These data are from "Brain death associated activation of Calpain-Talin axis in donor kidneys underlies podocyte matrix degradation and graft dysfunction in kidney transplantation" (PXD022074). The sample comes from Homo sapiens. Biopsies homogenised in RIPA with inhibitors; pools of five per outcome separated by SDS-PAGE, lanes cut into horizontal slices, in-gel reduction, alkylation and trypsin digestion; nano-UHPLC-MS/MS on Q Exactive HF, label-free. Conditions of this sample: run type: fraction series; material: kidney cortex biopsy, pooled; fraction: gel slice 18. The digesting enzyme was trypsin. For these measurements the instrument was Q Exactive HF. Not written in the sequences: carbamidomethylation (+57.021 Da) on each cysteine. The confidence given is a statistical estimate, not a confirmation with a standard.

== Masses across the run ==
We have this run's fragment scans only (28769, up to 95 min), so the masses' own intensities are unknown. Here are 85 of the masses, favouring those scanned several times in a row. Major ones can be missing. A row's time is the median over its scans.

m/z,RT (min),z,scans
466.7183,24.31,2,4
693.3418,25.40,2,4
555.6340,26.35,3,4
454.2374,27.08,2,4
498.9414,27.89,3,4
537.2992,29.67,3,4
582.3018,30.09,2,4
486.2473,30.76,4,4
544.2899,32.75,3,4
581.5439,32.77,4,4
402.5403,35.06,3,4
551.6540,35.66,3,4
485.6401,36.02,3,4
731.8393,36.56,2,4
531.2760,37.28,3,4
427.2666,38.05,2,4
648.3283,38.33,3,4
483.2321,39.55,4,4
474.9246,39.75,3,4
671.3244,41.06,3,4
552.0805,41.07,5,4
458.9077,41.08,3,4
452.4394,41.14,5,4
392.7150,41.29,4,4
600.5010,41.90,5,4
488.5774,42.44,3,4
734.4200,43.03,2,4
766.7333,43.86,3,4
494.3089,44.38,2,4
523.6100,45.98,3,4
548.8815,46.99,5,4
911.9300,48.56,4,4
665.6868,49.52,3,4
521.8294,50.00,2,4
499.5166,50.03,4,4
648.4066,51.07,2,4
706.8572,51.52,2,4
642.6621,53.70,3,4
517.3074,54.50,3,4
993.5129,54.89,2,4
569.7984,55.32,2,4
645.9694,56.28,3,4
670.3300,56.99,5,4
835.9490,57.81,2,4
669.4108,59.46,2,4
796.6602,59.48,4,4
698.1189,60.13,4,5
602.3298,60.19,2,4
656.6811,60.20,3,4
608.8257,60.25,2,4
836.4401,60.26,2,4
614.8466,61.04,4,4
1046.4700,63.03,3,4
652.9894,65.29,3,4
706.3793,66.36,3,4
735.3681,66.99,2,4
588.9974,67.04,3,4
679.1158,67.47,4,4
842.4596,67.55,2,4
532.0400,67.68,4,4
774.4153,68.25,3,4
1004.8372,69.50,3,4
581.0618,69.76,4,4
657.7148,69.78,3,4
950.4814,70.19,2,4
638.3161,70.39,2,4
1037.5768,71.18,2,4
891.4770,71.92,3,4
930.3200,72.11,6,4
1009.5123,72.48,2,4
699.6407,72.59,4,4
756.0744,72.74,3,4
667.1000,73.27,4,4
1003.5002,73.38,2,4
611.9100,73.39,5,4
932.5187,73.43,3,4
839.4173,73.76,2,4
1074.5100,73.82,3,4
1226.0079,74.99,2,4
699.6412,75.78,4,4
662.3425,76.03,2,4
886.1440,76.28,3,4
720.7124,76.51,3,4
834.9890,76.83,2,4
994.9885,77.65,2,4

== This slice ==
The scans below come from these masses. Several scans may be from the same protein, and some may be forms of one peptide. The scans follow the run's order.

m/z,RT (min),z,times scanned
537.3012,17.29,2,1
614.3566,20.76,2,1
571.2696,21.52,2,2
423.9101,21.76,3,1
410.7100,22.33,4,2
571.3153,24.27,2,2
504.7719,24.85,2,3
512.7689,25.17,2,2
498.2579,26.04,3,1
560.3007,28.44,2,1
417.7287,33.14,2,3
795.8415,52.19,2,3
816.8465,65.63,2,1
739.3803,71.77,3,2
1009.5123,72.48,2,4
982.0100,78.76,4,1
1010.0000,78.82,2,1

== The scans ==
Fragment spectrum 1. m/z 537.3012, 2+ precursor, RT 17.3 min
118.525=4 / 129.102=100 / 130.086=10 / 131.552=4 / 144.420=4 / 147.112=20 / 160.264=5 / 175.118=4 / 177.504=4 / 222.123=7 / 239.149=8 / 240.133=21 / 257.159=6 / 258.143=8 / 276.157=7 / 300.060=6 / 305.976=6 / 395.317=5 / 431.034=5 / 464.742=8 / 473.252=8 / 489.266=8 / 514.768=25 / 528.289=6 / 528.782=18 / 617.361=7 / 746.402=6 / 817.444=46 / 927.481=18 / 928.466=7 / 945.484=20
Best match: KQAEKNVEK, firm
What each peak is: 129.102 y1-H2O, 130.086 y1-NH3, 147.112 y1, 239.149 b2-H2O, 240.133 b2-NH3, 257.159 b2, 258.143 y2-H2O, 276.157 y2, 464.742 y8-NH3^2, 473.252 y8^2, 489.266 y4, 528.289 precursor-H2O^2, 528.782 precursor-NH3^2, 617.361 y5, 746.402 y6, 817.444 y7, 927.481 b8, 928.466 y8-NH3, 945.484 y8

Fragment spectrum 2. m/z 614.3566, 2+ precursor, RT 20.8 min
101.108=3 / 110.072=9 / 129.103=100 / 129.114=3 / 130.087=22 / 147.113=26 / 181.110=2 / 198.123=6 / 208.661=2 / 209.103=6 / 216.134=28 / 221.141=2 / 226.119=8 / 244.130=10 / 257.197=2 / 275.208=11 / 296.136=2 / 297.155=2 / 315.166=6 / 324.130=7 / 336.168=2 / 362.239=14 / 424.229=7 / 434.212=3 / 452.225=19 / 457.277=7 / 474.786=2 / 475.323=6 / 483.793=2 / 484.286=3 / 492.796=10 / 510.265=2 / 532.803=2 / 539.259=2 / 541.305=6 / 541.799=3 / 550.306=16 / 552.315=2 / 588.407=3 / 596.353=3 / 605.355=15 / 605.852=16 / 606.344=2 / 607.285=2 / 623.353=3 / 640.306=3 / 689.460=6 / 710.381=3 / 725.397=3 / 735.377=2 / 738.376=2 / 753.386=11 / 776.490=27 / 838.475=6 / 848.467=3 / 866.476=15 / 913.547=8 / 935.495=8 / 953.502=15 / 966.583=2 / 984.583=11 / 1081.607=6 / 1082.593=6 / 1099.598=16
Best match: KDAHSTLLSKK, firm
What each peak is: 101.108 a1, 110.072 imm. H, 129.103 y1-H2O, 130.087 y1-NH3, 147.113 y1, 181.110 internal AH-CO, 209.103 internal AH, 216.134 a2, 226.119 b2-H2O, 244.130 b2, 257.197 y2-H2O, 275.208 y2, 296.136 internal AHS, 297.155 b3-H2O, 315.166 b3, 324.130 internal DAH, 362.239 y3, 424.229 a4, 434.212 b4-H2O, 452.225 b4, 457.277 y8^2, 475.323 y4, 483.793 y9-H2O^2, 484.286 y9-NH3^2, 492.796 y9^2, 539.259 b5, 541.305 b10^2, 541.799 y10-NH3^2, 550.306 y10^2, 588.407 y5, 605.355 precursor-H2O^2, 605.852 precursor-NH3^2, 640.306 b6, 689.460 y6, 725.397 a7, 735.377 b7-H2O, 753.386 b7, 776.490 y7, 838.475 a8, 848.467 b8-H2O, 866.476 b8, 913.547 y8, 935.495 b9-H2O, 953.502 b9, 966.583 y9-H2O, 984.583 y9, 1081.607 b10, 1082.593 y10-NH3, 1099.598 y10

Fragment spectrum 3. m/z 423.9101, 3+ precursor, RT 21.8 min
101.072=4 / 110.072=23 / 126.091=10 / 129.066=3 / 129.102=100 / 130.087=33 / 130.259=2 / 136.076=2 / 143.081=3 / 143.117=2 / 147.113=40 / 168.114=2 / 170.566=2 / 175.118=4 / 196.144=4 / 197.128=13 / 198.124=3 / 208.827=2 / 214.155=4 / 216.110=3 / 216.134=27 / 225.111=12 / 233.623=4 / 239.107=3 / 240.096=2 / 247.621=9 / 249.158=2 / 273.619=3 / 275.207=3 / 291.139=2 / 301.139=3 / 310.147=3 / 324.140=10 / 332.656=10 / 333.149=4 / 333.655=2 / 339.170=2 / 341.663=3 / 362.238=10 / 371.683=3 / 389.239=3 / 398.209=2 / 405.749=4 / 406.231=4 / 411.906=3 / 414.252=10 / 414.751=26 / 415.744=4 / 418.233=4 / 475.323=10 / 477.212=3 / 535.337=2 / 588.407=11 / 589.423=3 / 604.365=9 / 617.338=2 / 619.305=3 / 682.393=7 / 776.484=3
Compared with scan 2, this peptide measures about 42.01 Da heavier. Shared peaks include that scan's y1, y2, y3, y4, y5 and y7.
Best match: [Acetyl]-KDAHSTLLSKK, tentative or K[Acetyl]DAHSTLLSKK, speculative
What each peak is under the best match: 110.072 imm. H, 129.102 y1-H2O, 130.087 y1-NH3, 143.117 a1, 147.113 y1, 239.107 b4-NH3^2, 247.621 b4^2, 275.207 y2, 291.139 b5^2, 332.656 b6-H2O^2, 333.149 b6-NH3^2, 339.170 b3-H2O, 341.663 b6^2, 362.238 y3, 398.209 b7^2, 418.233 precursor-NH3^3, 475.323 y4, 477.212 b4-NH3, 588.407 y5, 776.484 y7

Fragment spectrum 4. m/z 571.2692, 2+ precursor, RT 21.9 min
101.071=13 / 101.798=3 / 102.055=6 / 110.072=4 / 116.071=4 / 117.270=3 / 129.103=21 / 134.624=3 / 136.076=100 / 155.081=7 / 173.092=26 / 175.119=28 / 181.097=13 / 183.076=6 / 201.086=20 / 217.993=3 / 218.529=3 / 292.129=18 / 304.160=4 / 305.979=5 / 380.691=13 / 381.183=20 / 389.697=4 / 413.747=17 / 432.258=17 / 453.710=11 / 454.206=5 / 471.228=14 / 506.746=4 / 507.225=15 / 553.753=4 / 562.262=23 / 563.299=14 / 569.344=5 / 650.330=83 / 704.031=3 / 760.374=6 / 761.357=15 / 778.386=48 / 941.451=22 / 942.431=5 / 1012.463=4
Best match: EAYQSMKER, firm
What each peak is: 101.071 imm. Q, 102.055 a1, 136.076 imm. Y, 173.092 a2, 175.119 y1, 183.076 b2-H2O, 201.086 b2, 292.129 internal YQ, 304.160 y2, 380.691 y6-H2O^2, 381.183 y6-NH3^2, 389.697 y6^2, 432.258 y3, 471.228 y7^2, 506.746 y8^2, 562.262 precursor-H2O^2, 563.299 y4, 650.330 y5, 760.374 y6-H2O, 761.357 y6-NH3, 778.386 y6, 941.451 y7

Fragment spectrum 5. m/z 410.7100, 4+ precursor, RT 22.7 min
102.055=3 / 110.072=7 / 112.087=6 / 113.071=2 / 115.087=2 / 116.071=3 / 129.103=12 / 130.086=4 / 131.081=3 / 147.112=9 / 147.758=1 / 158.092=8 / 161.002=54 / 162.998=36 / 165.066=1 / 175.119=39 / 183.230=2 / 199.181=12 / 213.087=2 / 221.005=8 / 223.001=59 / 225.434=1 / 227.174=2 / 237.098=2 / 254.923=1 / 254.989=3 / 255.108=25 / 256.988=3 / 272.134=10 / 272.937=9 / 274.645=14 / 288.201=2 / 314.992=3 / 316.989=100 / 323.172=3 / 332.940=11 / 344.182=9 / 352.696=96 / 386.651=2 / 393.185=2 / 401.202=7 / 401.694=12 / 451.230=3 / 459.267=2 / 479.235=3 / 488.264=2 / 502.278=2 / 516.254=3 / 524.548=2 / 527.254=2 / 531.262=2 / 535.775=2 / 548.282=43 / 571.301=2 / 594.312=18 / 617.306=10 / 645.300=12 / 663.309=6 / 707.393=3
Best match: not identified

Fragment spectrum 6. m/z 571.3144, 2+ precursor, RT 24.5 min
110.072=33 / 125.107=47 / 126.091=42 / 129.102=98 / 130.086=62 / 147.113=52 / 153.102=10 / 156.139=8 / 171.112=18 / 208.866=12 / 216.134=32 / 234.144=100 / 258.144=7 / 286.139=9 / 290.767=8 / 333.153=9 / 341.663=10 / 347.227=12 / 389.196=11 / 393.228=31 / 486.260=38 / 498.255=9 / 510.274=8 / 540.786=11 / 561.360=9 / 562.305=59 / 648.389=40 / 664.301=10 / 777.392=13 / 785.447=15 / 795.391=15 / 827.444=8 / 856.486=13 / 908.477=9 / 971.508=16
Best match: [Acetyl]-KDAHSTLLSK, good
What each peak is: 110.072 imm. H, 129.102 y1-H2O, 130.086 y1-NH3, 147.113 y1, 171.112 b1, 216.134 y2-H2O, 234.144 y2, 258.144 a2, 286.139 b2, 341.663 b6^2, 347.227 y3, 389.196 b7-H2O^2, 393.228 y7^2, 486.260 y9^2, 498.255 b9^2, 561.360 y5, 562.305 precursor-H2O^2, 648.389 y6, 664.301 b6-H2O, 777.392 b7-H2O, 785.447 y7, 795.391 b7, 856.486 y8, 908.477 b8, 971.508 y9

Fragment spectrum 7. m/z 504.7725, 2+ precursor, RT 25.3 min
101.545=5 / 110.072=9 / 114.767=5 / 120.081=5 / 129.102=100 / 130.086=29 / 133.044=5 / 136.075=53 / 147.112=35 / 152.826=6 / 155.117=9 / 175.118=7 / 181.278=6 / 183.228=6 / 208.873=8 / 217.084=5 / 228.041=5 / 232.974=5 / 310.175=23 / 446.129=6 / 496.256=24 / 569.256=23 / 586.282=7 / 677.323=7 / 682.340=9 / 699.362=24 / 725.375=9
Best match: [Delta:H(2)C(2)]-KETSNLYK, good
What each peak is: 129.102 y1-H2O, 130.086 y1-NH3, 136.075 imm. Y, 147.112 y1, 155.117 b1, 310.175 y2, 496.256 precursor-NH3^2, 569.256 b5-NH3, 586.282 b5, 682.340 b6-NH3, 699.362 b6, 725.375 y6

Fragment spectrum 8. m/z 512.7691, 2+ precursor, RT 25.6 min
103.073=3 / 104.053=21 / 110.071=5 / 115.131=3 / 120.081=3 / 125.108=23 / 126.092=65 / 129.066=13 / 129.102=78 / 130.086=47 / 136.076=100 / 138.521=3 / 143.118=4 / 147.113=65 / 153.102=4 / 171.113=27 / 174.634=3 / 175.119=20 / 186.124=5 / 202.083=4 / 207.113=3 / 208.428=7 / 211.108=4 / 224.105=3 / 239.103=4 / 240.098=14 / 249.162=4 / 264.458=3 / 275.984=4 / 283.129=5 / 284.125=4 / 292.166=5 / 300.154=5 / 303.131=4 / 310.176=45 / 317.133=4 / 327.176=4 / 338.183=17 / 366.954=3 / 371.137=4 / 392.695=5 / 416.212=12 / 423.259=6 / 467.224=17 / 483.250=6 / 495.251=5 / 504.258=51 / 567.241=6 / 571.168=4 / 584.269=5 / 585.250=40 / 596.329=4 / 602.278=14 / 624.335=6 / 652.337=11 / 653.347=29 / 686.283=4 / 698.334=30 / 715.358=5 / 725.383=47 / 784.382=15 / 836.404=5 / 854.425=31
Relative to scan 7, the neutral mass is about 15.99 Da heavier. Shared peaks include scan 7's y1, y2 and y6. Shifted by that mass: scan 7's b1 to 171.113, b5 to 602.278, b6 to 715.358.
Best match: [Acetyl]-KETSNLYK, good
What each peak is: 129.102 y1-H2O, 130.086 y1-NH3, 136.076 imm. Y, 143.118 a1, 147.113 y1, 171.113 b1, 202.083 internal SN, 283.129 b2-NH3, 292.166 y2-H2O, 300.154 b2, 303.131 internal TSN, 310.176 y2, 416.212 internal TSNL, 423.259 y3, 504.258 precursor-NH3^2, 584.269 b5-H2O, 585.250 b5-NH3, 602.278 b5, 624.335 y5, 698.334 b6-NH3, 715.358 b6, 725.383 y6, 854.425 y7

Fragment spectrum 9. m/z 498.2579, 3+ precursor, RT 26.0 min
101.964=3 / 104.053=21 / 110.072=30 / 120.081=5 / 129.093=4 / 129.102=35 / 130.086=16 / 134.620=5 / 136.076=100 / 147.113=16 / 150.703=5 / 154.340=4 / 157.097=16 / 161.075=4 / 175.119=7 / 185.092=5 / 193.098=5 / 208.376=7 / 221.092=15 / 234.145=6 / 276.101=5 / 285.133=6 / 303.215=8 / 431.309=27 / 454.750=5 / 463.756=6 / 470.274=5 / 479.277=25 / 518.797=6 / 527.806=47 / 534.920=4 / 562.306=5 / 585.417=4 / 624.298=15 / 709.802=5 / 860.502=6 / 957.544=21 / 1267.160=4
Best match: YGMSPPGSVADKRK, firm
What each peak is: 104.053 imm. M, 129.102 y1-H2O, 130.086 y1-NH3, 136.076 imm. Y, 147.113 y1, 157.097 internal SP-CO, 185.092 internal SP, 193.098 a2, 221.092 b2, 276.101 internal GMS, 303.215 y2, 431.309 y3, 470.274 y9-H2O^2, 479.277 y9^2, 518.797 y10-H2O^2, 527.806 y10^2, 860.502 y8, 957.544 y9

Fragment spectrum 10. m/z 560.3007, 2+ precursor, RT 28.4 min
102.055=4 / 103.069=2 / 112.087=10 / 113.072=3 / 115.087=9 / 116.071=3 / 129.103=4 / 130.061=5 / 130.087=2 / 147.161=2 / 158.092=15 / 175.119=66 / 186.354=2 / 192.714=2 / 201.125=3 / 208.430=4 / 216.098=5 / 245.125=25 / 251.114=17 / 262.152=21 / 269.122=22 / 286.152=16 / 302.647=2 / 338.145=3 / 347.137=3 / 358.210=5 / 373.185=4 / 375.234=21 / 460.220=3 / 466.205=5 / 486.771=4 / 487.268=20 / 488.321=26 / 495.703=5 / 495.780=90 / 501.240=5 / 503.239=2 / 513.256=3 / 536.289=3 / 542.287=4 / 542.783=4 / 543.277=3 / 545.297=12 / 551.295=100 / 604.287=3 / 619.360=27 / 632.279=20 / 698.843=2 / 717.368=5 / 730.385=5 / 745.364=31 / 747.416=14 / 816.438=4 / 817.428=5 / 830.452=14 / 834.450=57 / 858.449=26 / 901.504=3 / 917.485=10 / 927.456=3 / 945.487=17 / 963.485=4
Best match: ERSQMLLSR, firm
What each peak is: 102.055 a1, 112.087 imm. R-NH3, 158.092 y1-NH3, 175.119 y1, 201.125 internal LS, 216.098 internal SQ, 245.125 y2-NH3, 262.152 y2, 269.122 b2-NH3, 286.152 b2, 347.137 internal SQM, 358.210 y3-NH3, 373.185 b3, 375.234 y3, 460.220 internal SQML, 486.771 y8-H2O^2, 487.268 y8-NH3^2, 488.321 y4, 495.780 y8^2, 501.240 b4, 503.239 internal RSQM, 551.295 precursor-H2O^2, 604.287 a5, 619.360 y5, 632.279 b5, 717.368 a6, 730.385 y6-NH3, 745.364 b6, 747.416 y6, 816.438 y7-H2O, 817.428 y7-NH3, 830.452 a7, 834.450 y7, 858.449 b7, 917.485 a8, 927.456 b8-H2O, 945.487 b8

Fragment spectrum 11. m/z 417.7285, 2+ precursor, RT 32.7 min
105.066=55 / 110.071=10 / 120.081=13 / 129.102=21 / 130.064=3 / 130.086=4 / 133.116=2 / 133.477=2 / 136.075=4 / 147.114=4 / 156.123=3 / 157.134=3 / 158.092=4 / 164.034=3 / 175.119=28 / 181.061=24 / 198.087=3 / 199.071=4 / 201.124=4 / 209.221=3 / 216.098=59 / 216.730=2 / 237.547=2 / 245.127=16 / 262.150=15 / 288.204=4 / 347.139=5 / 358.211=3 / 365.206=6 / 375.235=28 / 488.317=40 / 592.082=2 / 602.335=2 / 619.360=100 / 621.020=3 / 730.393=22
Compared with scan 10, the neutral mass is about 285.14 Da lighter. The peaks in common include that scan's y1, y2, y3, y4 and y5. Shifted by that mass: scan 10's b4 to 216.098 (b2 here), b5 to 347.139 (b3 here).
Best match: SQMLLSR, firm
What each peak is: 158.092 y1-NH3, 175.119 y1, 198.087 b2-H2O, 199.071 b2-NH3, 201.124 internal LS, 216.098 b2, 245.127 y2-NH3, 262.150 y2, 347.139 b3, 358.211 y3-NH3, 365.206 y6-H2O^2, 375.235 y3, 488.317 y4, 602.335 y5-NH3, 619.360 y5, 730.393 y6-NH3

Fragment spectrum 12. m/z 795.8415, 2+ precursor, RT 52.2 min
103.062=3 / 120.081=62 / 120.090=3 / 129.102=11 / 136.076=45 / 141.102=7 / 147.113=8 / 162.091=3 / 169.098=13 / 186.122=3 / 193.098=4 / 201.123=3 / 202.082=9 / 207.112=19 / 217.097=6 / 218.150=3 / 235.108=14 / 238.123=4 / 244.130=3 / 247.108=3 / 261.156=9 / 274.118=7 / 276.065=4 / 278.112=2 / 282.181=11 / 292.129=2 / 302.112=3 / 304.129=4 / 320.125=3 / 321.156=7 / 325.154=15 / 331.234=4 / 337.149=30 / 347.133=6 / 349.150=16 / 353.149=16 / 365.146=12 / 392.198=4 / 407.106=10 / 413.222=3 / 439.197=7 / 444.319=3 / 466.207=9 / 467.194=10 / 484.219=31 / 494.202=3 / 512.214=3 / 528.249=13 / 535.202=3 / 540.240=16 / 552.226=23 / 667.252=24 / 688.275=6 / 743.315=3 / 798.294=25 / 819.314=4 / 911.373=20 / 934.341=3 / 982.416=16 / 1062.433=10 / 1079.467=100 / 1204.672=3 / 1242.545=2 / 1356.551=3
Best match: FSGGYPALMDCMNK, firm
What each peak is: 120.081 imm. F, 129.102 y1-H2O, 136.076 imm. Y, 141.102 internal PA-CO, 147.113 y1, 169.098 internal PA, 202.082 internal SGG, 207.112 a2, 217.097 b2-H2O, 235.108 b2, 244.130 y2-NH3, 261.156 y2, 274.118 b3-H2O, 276.065 internal DC, 278.112 internal GGY, 282.181 internal PAL, 292.129 b3, 321.156 a4, 349.150 b4, 365.146 internal SGGY, 392.198 y3, 407.106 internal MDC, 413.222 internal PALM, 484.219 a5, 494.202 b5-H2O, 512.214 b5, 528.249 internal PALMD, 535.202 y4-NH3, 540.240 y9^2, 552.226 y4, 667.252 y5, 688.275 internal PALMDC, 798.294 y6, 911.373 y7, 982.416 y8, 1062.433 y9-NH3, 1079.467 y9

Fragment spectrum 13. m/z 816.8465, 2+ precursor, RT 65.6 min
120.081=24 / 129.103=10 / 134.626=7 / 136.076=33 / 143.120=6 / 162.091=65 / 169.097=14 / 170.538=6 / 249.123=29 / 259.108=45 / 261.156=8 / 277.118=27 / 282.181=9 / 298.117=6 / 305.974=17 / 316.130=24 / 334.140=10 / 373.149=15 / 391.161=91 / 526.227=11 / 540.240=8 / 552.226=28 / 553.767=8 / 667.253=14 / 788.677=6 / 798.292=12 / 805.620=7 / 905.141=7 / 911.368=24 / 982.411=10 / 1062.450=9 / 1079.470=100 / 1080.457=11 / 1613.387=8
Against scan 12, the neutral mass is about 42.01 Da heavier. The peaks in common include scan 12's y2, y4, y5, y6, y7, y8, y9 and y9^2. Moved by the same mass: scan 12's b2 to 277.118, b3 to 334.140, b4 to 391.161.
Best match: [Acetyl]-FSGGYPALMDCMNK, good
What each peak is: 120.081 imm. F, 129.103 y1-H2O, 136.076 imm. Y, 162.091 a1, 169.097 internal PA, 249.123 a2, 259.108 b2-H2O, 261.156 y2, 277.118 b2, 282.181 internal PAL, 316.130 b3-H2O, 334.140 b3, 373.149 b4-H2O, 391.161 b4, 540.240 y9^2, 552.226 y4, 667.253 y5, 798.292 y6, 911.368 y7, 982.411 y8, 1062.450 y9-NH3, 1079.470 y9

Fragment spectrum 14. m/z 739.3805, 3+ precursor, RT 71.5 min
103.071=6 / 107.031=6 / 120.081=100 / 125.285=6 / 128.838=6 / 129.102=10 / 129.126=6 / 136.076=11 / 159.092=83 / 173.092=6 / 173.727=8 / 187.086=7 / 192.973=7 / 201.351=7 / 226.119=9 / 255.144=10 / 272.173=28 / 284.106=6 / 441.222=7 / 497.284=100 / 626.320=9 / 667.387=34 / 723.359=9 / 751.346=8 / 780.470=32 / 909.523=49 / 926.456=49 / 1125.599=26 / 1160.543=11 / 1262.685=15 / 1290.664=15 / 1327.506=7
Best match: [Acetyl]-RNQLLLEFSFWNEPQPR, fair
What each peak is: 120.081 imm. F, 159.092 imm. W, 226.119 internal PQ, 255.144 y2-NH3, 272.173 y2, 441.222 b3, 497.284 y4, 626.320 y5, 667.387 b5, 780.470 b6, 909.523 b7, 926.456 y7, 1125.599 b9-H2O, 1160.543 y9, 1262.685 a10, 1290.664 b10

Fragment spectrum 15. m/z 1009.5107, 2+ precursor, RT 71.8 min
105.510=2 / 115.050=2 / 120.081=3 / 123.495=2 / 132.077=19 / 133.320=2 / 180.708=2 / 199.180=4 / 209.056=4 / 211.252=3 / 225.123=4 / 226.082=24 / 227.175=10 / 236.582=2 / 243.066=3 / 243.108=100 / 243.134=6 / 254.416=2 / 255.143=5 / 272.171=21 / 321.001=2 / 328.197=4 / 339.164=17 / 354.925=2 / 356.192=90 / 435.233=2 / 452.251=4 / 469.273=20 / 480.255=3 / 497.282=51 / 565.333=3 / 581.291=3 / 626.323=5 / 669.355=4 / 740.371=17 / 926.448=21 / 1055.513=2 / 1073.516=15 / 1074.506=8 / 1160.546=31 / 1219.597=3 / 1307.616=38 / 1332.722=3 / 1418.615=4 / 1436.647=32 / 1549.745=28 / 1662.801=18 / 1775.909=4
Best match: NQLLLEFSFWNEPQPR, firm
What each peak is: 120.081 imm. F, 199.180 internal LL-CO, 225.123 internal LE-H2O, 226.082 b2-NH3, 227.175 internal LL, 243.108 b2, 243.134 internal LE, 255.143 y2-NH3, 272.171 y2, 328.197 a3, 339.164 b3-NH3, 356.192 b3, 452.251 b4-NH3, 469.273 b4, 480.255 y4-NH3, 497.282 y4, 565.333 b5-NH3, 626.323 y5, 740.371 y6, 926.448 y7, 1055.513 y8-H2O, 1073.516 y8, 1160.546 y9, 1307.616 y10, 1436.647 y11, 1549.745 y12, 1775.909 y14

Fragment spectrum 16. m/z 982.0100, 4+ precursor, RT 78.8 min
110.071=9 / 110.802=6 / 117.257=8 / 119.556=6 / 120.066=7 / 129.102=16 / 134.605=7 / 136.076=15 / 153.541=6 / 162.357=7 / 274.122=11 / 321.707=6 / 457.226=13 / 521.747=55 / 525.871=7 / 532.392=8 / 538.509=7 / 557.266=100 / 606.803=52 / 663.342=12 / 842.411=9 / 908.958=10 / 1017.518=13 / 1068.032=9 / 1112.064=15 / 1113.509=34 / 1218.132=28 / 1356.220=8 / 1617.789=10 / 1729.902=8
Best match: CLKPEDVAEAVIYVLSTPAHIQIGDIQMRPTEQVT via the M+3 peak, fair
What each peak is: 110.071 imm. H, 120.066 y1, 136.076 imm. Y, 274.122 b2, 457.226 b8^2, 521.747 b9^2, 557.266 b10^2, 606.803 b11^2, 663.342 b12^2, 842.411 b7, 1017.518 y18^2, 1218.132 b22^2

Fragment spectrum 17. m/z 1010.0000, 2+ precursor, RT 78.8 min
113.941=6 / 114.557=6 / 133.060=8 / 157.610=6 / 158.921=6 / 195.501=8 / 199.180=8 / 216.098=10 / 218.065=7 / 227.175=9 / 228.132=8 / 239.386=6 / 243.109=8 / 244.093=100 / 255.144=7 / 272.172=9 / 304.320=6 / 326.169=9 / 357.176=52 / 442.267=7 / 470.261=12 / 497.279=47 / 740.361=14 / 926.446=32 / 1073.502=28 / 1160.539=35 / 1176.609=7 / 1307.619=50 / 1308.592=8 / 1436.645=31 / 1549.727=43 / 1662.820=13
Relative to scan 15, the neutral mass is about 0.98 Da heavier. The peaks in common include that scan's y4, y6, y7, y8, y9, y10, y11 and y12. Shifted by that mass: that scan's b2 to 244.093, b3 to 357.176, b4 to 470.261.
Best match: N[Deamidated]QLLLEFSFWNEPQPR, fair or NQ[Deamidated]LLLEFSFWNEPQPR, speculative
What each peak is under the best match: 199.180 internal LL-CO, 216.098 a2, 227.175 internal LL, 244.093 b2, 255.144 y2-NH3, 272.172 y2, 357.176 b3, 442.267 a4, 470.261 b4, 497.279 y4, 740.361 y6, 926.446 y7, 1073.502 y8, 1160.539 y9, 1307.619 y10, 1436.645 y11, 1549.727 y12, 1662.820 y13

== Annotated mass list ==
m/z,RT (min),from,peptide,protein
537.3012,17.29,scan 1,KQAEKNVEK,RPL13A
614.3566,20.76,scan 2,KDAHSTLLSKK,NIPSNAP1
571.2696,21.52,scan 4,EAYQSMKER,DHRS11
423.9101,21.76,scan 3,[Acetyl]-KDAHSTLLSKK (uncertain),"NIPSNAP1, if the peptide is right"
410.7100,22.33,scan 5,unlabelled,-
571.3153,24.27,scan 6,[Acetyl]-KDAHSTLLSK,NIPSNAP1
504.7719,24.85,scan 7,[Delta:H(2)C(2)]-KETSNLYK,NIPSNAP1 (or a close relative)
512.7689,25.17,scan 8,[Acetyl]-KETSNLYK,NIPSNAP1 (or a close relative)
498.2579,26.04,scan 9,YGMSPPGSVADKRK,MRPL24
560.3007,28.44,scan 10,ERSQMLLSR,NIPSNAP1
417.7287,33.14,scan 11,SQMLLSR,NIPSNAP1
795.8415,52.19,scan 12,FSGGYPALMDCMNK,NIPSNAP1
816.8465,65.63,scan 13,[Acetyl]-FSGGYPALMDCMNK,NIPSNAP1
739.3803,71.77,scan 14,[Acetyl]-RNQLLLEFSFWNEPQPR (uncertain),"NIPSNAP1, if the peptide is right"
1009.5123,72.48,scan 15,NQLLLEFSFWNEPQPR,NIPSNAP1
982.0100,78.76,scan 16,CLKPEDVAEAVIYVLSTPAHIQIGDIQMRPTEQVT via the M+3 peak (uncertain),"DHRS11, if the peptide is right"
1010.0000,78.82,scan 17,N[Deamidated]QLLLEFSFWNEPQPR (site uncertain),NIPSNAP1

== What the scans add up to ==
- Scans 2, 6, 7, 8, 10, 11, 12, 13, 15 and 17: 7 peptides of Protein NipSnap homolog 1 (NIPSNAP1, Q9BPW8). These scans cover residues 56-73, 128-141, 154-162 and 164-179 of its 284 residues. 1 of the peptides could also come from a close relative. Scans 3 and 14 may belong here too.